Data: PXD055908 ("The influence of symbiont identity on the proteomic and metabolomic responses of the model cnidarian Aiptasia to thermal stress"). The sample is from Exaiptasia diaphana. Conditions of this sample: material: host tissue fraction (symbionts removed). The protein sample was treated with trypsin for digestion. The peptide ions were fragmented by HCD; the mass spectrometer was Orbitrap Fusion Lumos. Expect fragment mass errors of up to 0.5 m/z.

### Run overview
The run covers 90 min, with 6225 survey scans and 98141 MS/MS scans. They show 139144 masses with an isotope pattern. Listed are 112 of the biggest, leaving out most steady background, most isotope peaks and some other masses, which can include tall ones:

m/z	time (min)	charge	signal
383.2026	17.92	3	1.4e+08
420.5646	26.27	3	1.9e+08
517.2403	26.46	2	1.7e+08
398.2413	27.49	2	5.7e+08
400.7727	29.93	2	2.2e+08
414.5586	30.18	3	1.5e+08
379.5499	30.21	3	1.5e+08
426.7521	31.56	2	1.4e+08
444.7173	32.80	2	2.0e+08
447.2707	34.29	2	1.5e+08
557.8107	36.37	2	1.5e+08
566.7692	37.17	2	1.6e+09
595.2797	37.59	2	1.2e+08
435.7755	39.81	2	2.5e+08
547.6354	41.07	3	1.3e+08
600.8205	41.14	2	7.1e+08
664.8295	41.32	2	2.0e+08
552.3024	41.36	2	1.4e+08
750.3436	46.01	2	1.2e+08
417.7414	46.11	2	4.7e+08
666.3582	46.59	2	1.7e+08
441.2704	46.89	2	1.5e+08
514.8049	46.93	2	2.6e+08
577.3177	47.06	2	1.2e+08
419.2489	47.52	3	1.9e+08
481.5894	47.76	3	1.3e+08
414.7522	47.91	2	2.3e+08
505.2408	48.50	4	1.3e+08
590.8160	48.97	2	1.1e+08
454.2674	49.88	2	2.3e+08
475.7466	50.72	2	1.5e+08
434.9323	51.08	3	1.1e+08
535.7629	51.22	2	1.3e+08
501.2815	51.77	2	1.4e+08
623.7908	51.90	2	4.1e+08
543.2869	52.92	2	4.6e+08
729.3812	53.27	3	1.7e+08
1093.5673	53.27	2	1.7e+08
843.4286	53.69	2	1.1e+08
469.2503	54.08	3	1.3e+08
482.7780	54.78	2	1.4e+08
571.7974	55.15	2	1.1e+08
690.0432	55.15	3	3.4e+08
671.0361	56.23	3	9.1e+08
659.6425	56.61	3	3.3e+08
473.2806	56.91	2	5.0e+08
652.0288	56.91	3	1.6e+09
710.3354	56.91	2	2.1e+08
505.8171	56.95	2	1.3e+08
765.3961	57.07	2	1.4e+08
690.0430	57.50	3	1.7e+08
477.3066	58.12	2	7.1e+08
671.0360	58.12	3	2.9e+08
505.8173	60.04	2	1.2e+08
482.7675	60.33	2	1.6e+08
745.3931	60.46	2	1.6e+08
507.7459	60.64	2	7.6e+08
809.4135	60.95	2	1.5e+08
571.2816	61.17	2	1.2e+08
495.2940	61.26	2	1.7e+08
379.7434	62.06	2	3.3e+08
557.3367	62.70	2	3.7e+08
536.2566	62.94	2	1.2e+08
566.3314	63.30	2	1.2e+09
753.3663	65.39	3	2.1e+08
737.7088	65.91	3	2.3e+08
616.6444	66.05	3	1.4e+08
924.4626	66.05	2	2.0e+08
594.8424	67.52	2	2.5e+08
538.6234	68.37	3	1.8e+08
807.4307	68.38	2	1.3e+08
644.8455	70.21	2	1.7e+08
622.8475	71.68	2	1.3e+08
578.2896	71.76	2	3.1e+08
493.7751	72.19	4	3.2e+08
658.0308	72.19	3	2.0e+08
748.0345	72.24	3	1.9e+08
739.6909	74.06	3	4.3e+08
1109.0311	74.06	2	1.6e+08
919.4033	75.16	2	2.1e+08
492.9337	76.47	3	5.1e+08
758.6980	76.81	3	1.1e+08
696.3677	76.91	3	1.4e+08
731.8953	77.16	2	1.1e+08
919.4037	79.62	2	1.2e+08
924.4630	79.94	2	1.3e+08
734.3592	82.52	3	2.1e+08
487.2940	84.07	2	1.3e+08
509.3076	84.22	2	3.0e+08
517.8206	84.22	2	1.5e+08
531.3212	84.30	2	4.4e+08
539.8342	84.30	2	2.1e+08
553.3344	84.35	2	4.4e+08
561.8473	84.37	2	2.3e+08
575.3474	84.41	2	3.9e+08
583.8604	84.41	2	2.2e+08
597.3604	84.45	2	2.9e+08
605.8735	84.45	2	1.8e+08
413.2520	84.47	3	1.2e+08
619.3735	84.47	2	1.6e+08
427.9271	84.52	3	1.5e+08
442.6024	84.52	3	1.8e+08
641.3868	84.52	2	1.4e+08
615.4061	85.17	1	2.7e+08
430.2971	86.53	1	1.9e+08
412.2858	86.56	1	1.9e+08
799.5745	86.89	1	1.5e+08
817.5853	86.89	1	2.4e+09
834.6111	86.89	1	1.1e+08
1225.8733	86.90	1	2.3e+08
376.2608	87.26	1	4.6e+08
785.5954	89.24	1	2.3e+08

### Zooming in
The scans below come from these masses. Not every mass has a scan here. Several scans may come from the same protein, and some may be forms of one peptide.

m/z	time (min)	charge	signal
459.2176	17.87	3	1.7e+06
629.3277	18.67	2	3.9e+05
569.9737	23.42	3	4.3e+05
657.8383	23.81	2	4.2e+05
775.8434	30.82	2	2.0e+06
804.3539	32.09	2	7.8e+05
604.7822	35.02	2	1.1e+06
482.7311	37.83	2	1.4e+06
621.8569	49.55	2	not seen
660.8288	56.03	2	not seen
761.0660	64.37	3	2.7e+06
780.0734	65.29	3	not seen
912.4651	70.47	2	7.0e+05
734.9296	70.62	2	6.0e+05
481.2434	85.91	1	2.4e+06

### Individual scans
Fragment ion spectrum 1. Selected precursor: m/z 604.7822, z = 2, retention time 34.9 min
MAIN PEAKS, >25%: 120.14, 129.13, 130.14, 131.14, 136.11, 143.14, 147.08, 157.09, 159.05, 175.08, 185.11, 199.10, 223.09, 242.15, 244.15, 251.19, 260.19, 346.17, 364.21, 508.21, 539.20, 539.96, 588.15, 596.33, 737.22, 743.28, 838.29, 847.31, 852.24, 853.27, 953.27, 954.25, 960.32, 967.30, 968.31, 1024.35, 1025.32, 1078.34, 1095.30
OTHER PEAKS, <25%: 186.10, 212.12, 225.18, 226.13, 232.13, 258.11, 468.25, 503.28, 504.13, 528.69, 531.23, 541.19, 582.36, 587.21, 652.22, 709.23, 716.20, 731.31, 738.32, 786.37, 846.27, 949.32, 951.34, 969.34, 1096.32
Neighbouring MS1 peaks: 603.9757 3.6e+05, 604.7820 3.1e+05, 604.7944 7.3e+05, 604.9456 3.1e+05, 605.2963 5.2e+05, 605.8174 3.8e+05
Peaks accounted for:
mz,ion
175.08,y_1
232.13,y_2
508.21,y_4
737.22,y_6
852.24,y_7
953.27,y_8
1024.35,y_9
1095.30,y_10
185.11,b_2
468.25,y_8-H2O++
157.09,a_2
949.32,a_9
120.14,imm. F
738.32,y_6 isotope
853.27,y_7 isotope
954.25,y_8 isotope
1025.32,y_9 isotope
1096.32,y_10 isotope
Rank 1: LAATDNDFEGR
P(correct): 0.99

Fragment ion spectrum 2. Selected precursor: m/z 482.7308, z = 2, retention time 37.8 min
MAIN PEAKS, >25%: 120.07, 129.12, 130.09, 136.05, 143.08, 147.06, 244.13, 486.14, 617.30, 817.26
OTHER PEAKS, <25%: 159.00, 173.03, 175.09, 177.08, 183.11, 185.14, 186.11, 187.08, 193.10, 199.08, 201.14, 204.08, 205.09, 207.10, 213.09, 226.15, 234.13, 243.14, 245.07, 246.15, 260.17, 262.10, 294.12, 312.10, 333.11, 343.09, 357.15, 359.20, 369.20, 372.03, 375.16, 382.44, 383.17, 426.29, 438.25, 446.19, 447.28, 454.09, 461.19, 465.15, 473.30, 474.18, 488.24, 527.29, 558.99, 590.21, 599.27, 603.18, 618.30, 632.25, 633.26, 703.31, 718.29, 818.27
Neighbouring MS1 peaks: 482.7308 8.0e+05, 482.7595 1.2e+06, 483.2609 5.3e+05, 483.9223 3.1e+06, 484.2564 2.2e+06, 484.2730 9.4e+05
Peaks accounted for:
mz,ion
147.06,y_1
244.13,y_2
359.20,y_3
446.19,y_4
632.25,y_5
817.26,y_7
205.09,b_2
333.11,b_3
129.12,y_1-H2O
226.15,y_2-H2O
187.08,b_2-H2O
703.31,b_6-H2O
177.08,a_2
159.00,imm. W
Rank 1: FGQWSDPK
P(correct): 0.99

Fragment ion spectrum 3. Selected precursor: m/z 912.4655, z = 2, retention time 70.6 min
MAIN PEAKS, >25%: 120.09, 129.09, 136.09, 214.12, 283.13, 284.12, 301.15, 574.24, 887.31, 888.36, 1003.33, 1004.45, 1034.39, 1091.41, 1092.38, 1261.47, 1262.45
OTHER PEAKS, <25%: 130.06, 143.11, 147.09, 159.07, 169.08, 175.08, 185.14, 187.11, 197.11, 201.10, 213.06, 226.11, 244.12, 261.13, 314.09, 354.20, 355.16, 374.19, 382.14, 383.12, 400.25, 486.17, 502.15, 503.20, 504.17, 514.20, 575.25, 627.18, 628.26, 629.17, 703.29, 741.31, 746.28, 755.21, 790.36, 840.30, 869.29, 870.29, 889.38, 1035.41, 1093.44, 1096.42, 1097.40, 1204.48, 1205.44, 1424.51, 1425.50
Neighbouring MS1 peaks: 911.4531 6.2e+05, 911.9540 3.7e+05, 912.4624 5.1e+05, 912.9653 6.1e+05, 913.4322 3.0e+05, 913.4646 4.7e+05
Peaks accounted for:
mz,ion
147.09,y_1
261.13,y_2
374.19,y_3
503.20,y_4
574.24,y_5
703.29,y_6
887.31,y_8
1091.41,y_10
1204.48,y_11
1261.47,y_12
1424.51,y_13
214.12,b_2
301.15,b_3
400.25,b_4
129.09,y_1-H2O
486.17,y_4-NH3
869.29,y_8-H2O
870.29,y_8-NH3
197.11,b_2-NH3
283.13,b_3-H2O
382.14,b_4-H2O
790.36,y_7 or b_8
1034.39,y_9 or b_10
120.09,imm. F
136.09,imm. Y
888.36,y_8 isotope
1092.38,y_10 isotope
1205.44,y_11 isotope
Rank 1: VNSVYGLGFPSEAELNK
P(correct): 0.99

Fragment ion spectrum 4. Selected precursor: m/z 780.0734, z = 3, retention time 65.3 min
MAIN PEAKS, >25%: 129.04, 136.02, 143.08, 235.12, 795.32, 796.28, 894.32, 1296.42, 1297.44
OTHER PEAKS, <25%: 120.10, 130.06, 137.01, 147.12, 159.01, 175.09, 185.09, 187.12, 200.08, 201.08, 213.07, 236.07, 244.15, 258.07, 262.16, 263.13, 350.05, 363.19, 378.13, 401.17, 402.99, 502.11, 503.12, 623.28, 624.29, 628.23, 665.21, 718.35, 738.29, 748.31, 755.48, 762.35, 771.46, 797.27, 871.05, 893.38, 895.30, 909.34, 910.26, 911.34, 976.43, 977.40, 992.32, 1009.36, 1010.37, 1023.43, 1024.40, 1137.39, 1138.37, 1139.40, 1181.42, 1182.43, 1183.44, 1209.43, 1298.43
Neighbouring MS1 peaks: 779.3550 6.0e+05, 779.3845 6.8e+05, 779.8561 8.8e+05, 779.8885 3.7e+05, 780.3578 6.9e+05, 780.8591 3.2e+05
Peaks accounted for:
mz,ion
147.12,y_1
910.26,y_8
1023.43,y_9
755.48,y_14++
976.43,y_18++
129.04,y_1-H2O
893.38,y_8-NH3
Rank 1: LSE(cam)SNLQASAEQLNSLHQAIK
P(correct): 0.20
Close rivals: LSESNLQASAE(cam)QLNSLHQAIK, probability 0.10
Too few site-determining ions to place the modification firmly.

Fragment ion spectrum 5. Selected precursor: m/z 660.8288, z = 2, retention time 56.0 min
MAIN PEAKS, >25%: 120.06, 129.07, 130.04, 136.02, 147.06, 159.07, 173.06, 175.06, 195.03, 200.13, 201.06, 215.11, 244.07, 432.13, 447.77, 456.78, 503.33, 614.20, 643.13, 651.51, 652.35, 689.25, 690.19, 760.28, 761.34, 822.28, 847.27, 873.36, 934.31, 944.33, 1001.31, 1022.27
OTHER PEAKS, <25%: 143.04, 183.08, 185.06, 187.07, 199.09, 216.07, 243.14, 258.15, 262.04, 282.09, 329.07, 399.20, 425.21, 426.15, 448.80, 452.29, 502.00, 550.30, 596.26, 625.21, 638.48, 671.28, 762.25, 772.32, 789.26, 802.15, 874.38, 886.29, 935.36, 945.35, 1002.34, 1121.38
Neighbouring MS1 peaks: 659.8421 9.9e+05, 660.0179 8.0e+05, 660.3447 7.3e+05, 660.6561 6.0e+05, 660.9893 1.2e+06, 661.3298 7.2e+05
Peaks accounted for:
mz,ion
147.06,y_1
262.04,y_2
425.21,y_3
822.28,y_6
1022.27,y_8
1121.38,y_9
200.13,b_2
129.07,y_1-H2O
183.08,b_2-NH3
282.09,b_3-NH3
120.06,imm. F
136.02,imm. Y
Rank 1: QAVTVSFYYDK
P(correct): 0.98

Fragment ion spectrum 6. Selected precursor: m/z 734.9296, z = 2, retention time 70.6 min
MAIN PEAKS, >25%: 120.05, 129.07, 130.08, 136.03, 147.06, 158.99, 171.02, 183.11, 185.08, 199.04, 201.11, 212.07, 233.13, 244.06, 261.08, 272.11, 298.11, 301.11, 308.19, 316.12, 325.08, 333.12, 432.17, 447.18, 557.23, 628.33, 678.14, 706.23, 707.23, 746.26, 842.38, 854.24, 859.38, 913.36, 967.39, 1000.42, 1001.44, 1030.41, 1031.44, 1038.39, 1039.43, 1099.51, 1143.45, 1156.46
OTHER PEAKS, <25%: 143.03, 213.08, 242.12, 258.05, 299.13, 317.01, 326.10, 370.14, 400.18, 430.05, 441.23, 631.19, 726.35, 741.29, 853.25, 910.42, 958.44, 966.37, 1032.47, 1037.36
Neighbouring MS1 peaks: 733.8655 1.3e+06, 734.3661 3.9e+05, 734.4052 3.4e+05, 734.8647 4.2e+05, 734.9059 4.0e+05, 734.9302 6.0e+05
Peaks accounted for:
mz,ion
272.11,y_2
557.23,y_5
628.33,y_6
741.29,y_7
842.38,y_8
913.36,y_9
1000.42,y_10
1099.51,y_11
1156.46,y_12
185.08,b_2
370.14,b_4
966.37,b_11-NH3
441.23,a_5
1001.44,y_10 isotope
Rank 1: LAQGVSATLAALTPR
P(correct): 0.99

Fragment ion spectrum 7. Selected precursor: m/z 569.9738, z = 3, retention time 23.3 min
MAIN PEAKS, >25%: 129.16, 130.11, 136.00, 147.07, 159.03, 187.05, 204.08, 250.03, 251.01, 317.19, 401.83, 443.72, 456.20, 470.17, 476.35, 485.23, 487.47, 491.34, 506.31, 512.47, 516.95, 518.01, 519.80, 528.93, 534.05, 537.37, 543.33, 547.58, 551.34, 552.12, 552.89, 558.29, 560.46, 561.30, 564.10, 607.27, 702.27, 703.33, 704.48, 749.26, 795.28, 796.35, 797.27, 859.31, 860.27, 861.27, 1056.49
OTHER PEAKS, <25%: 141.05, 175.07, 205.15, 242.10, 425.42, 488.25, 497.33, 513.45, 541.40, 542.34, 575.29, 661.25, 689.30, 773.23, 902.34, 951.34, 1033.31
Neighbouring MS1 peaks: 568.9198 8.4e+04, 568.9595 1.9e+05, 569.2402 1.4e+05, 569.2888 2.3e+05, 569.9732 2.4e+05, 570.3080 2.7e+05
Peaks accounted for:
mz,ion
147.07,y_1
689.30,y_6
860.27,y_8
1056.49,y_10
528.93,y_10++
187.05,b_2
749.26,b_7
242.10,y_2-H2O
519.80,y_10-H2O++
506.31,b_5-H2O
159.03,a_2
661.25,y_12++ or b_13++
564.10,prec-H2O+++
861.27,y_8 isotope
Rank 1: EGISHKPVGNTEAQLK
P(correct): 0.99

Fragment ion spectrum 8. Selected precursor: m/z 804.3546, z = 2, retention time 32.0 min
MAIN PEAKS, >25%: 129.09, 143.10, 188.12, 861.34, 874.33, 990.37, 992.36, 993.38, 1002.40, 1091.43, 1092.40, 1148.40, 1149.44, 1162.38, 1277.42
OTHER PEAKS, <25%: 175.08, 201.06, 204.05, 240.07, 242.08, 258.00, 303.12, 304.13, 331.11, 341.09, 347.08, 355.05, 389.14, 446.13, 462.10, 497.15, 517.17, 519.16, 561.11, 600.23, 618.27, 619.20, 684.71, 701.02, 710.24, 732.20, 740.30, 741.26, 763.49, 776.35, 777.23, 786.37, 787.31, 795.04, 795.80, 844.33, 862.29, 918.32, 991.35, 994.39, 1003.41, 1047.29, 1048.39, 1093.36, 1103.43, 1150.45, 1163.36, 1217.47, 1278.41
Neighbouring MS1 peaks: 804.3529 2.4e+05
Peaks accounted for:
mz,ion
175.08,y_1
462.10,y_4
561.11,y_5
861.34,y_8
990.37,y_9
1091.43,y_10
1162.38,y_11
1277.42,y_12
331.11,b_2
446.13,b_3
517.17,b_4
618.27,b_5
918.32,b_8
1047.29,b_9
844.33,y_8-NH3
600.23,b_5-H2O
143.10,a_1
303.12,a_2
862.29,y_8 isotope
991.35,y_9 isotope
1048.39,b_9 isotope
1092.40,y_10 isotope
1163.36,y_11 isotope
1278.41,y_12 isotope
Rank 1: (cam)-LC(cam)DATEGNEVSEAR
P(correct): 0.90

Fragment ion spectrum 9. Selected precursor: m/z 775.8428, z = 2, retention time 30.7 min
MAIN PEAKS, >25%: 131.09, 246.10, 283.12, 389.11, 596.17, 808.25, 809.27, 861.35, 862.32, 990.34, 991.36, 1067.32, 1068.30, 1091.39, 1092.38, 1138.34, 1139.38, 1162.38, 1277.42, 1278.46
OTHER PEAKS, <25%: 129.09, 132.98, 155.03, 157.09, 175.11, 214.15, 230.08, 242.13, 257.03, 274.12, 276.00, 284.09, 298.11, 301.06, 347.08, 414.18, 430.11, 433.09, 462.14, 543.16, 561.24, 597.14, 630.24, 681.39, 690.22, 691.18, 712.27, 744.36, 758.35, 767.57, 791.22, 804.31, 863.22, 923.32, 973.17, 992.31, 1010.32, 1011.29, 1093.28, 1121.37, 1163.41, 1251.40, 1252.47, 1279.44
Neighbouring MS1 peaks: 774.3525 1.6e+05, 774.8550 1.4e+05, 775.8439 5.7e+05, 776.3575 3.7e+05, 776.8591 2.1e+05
Against scan 8, this peptide measures about 57.02 Da lighter. The peaks in common include that scan's y_1, y_4, y_8, y_10, y_11 and y_12. Shifted by that mass: that scan's b_2 to 274.12, b_3 to 389.11.
Peaks accounted for:
mz,ion
175.11,y_1
462.14,y_4
804.31,y_7
861.35,y_8
1091.39,y_10
1162.38,y_11
1277.42,y_12
274.12,b_2
389.11,b_3
157.09,y_1-H2O
630.24,y_12-H2O++
543.16,b_5-H2O
973.17,b_9-NH3
246.10,y_2 or a_2
561.24,y_5 or b_5
690.22,b_6 or y_6
990.34,y_9 or b_9
862.32,y_8 isotope
1092.38,y_10 isotope
1163.41,y_11 isotope
1278.46,y_12 isotope
Rank 1: LC(cam)DATEGNEVSEAR
P(correct): 0.99

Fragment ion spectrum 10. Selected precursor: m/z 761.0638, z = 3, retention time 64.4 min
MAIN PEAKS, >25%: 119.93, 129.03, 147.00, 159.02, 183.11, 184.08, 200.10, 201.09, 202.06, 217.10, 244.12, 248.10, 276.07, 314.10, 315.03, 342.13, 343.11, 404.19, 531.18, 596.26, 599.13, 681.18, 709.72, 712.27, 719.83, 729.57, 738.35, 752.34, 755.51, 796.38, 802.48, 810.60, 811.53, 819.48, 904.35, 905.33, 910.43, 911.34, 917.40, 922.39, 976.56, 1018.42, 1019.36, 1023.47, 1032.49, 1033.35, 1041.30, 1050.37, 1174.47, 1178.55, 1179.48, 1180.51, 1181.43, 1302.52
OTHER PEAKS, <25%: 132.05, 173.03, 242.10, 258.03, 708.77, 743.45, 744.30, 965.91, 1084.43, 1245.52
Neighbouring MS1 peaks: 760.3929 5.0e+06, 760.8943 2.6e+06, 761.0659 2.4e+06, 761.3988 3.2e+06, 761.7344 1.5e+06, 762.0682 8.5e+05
Peaks accounted for:
mz,ion
147.00,y_1
596.26,y_5
796.38,y_7
910.43,y_8
1023.47,y_9
719.83,y_13++
755.51,y_14++
819.48,y_15++
976.56,y_18++
1041.30,y_19++
1084.43,y_20++
201.09,b_2
531.18,b_5
743.45,b_14++
129.03,y_1-H2O
242.10,y_2-H2O
173.03,a_2
744.30,a_7
Rank 1: LSESNLQASAEQLNSLHQAIK
P(correct): 0.99

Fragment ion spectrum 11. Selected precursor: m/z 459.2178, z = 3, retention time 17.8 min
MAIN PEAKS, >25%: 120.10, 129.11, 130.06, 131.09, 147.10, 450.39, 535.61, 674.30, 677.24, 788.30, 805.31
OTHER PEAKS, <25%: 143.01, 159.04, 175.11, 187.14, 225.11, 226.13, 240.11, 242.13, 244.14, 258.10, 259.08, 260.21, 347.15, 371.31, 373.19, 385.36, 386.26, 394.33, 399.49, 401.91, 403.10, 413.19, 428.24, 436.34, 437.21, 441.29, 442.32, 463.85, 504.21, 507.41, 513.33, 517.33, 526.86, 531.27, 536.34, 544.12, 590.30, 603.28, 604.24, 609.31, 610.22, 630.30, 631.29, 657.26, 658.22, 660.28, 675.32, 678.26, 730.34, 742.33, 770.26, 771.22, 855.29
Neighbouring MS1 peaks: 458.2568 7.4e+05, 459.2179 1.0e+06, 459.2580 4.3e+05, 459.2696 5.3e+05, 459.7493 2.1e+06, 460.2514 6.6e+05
Peaks accounted for:
mz,ion
175.11,y_1
604.24,y_6
371.31,y_7++
855.29,y_9
428.24,y_9++
463.85,y_10++
507.41,y_11++
609.31,y_13++
159.04,b_2
450.39,b_5
131.09,a_2
517.33,y_5 or b_12++
120.10,imm. F
Rank 1: SAFGSAGGHSSSAPR
P(correct): 0.99

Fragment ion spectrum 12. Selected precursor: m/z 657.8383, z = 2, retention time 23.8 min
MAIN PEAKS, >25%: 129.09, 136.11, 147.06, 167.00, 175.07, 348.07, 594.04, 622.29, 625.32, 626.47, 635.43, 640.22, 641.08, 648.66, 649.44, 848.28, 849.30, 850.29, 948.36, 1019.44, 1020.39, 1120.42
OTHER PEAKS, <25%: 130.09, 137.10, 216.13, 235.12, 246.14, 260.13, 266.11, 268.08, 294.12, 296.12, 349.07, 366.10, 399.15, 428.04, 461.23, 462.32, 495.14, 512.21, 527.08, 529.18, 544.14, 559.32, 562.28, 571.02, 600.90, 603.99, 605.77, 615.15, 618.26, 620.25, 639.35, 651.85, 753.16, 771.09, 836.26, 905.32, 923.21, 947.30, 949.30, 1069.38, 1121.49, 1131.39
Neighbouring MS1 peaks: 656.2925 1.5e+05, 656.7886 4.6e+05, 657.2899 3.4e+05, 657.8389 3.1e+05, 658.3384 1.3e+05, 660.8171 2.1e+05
Peaks accounted for:
mz,ion
147.06,y_1
246.14,y_2
461.23,y_4
562.28,y_5
905.32,y_8
1019.44,y_9
1120.42,y_10
296.12,b_2
640.22,b_5
753.16,b_6
1069.38,b_9
129.09,y_1-H2O
836.26,b_7-H2O
167.00,a_1
268.08,a_2
648.66,prec-H2O++
641.08,b_5 isotope
1020.39,y_9 isotope
1121.49,y_10 isotope
Rank 1: H(cam)TNTELTSQVK
P(correct): 0.80
Close rivals: (cam)-HTNTELTSQVK, probability 0.05
Too few site-determining ions to place the modification firmly.

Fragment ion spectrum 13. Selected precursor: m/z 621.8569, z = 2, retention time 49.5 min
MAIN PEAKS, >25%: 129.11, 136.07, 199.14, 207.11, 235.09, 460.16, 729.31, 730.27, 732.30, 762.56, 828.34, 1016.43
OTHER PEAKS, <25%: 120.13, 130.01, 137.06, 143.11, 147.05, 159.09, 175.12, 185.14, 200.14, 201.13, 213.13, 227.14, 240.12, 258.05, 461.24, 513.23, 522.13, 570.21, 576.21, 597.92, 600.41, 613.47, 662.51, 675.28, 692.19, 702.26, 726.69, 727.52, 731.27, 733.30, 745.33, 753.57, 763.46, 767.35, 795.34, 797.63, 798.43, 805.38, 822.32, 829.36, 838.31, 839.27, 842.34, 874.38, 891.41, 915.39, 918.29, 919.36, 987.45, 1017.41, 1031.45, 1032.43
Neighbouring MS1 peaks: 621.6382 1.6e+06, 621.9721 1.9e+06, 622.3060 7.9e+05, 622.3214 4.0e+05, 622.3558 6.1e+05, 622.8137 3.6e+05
Peaks accounted for:
mz,ion
175.12,y_1
513.23,y_4
600.41,y_5
729.31,y_6
828.34,y_7
915.39,y_8
1016.43,y_9
227.14,b_2
199.14,a_2
829.36,y_7 isotope
1017.41,y_9 isotope
Rank 1: LITSVESPQLR
P(correct): 0.99

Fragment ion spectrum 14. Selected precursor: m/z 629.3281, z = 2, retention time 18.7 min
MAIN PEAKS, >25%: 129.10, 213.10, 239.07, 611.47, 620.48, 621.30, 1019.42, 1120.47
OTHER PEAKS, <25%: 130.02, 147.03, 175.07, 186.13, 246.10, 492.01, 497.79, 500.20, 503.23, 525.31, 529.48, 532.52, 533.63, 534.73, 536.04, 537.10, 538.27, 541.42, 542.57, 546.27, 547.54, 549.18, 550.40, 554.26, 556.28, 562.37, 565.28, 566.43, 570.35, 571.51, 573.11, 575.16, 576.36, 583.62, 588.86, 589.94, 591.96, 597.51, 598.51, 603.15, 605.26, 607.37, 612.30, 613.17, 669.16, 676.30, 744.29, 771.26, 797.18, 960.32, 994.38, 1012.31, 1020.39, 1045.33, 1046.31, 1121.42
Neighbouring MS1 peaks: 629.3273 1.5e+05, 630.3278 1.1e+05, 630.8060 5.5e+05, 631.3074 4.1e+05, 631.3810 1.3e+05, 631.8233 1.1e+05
Peaks accounted for:
mz,ion
147.03,y_1
246.10,y_2
562.37,y_5
1019.42,y_9
1120.47,y_10
239.07,b_2
1012.31,b_9
129.10,y_1-H2O
994.38,b_9-H2O
620.48,prec-H2O++
1020.39,y_9 isotope
1121.42,y_10 isotope
Rank 1: HTNTELTSQVK
P(correct): 0.99

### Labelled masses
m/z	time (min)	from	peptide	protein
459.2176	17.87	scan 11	SAFGSAGGHSSSAPR	Uncharacterized protein (A0A913WQJ2)
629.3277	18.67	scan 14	HTNTELTSQVK	WH1 domain-containing protein (A0A913XQZ1)
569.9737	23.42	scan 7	EGISHKPVGNTEAQLK	a variant or close relative of WH1 domain-containing protein (A0A913XQZ1)
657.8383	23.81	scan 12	H(cam)TNTELTSQVK (site uncertain)	WH1 domain-containing protein (A0A913XQZ1)
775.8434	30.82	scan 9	LC(cam)DATEGNEVSEAR	Uncharacterized protein (A0A913WQJ2)
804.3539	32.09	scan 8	(cam)-LC(cam)DATEGNEVSEAR	Uncharacterized protein (A0A913WQJ2)
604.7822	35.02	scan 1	LAATDNDFEGR	Uncharacterized protein (A0A913WQJ2)
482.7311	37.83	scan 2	FGQWSDPK	WH1 domain-containing protein (A0A913XQZ1)
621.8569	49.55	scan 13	LITSVESPQLR	Serine/threonine-protein phosphatase 6 regulatory subunit 3-like (A0A913YR15)
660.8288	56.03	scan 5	QAVTVSFYYDK	WH1 domain-containing protein (A0A913XQZ1)
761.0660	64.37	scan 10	LSESNLQASAEQLNSLHQAIK	WH1 domain-containing protein (A0A913XQZ1)
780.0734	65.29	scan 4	LSE(cam)SNLQASAEQLNSLHQAIK (only a guess)	WH1 domain-containing protein (A0A913XQZ1), if the peptide is right
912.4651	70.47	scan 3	VNSVYGLGFPSEAELNK	WH1 domain-containing protein (A0A913XQZ1)
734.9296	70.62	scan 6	LAQGVSATLAALTPR	Serine/threonine-protein phosphatase 6 regulatory subunit 3-like (A0A913YR15)
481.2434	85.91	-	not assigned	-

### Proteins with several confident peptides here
- Scans 1, 8, 9 and 11: 3 peptides of Uncharacterized protein (A0A913WQJ2). These scans cover residues 424-434, 685-698 and 845-859 of its 888 residues.
- Scans 2, 3, 5, 7, 10, 12 and 14: 6 peptides of WH1 domain-containing protein (A0A913XQZ1) or of its close relatives. Scan 4 may belong here too.
- Scans 6 and 13: 2 peptides of Serine/threonine-protein phosphatase 6 regulatory subunit 3-like (A0A913YR15). These scans cover residues 169-179 and 297-311 of its 996 residues.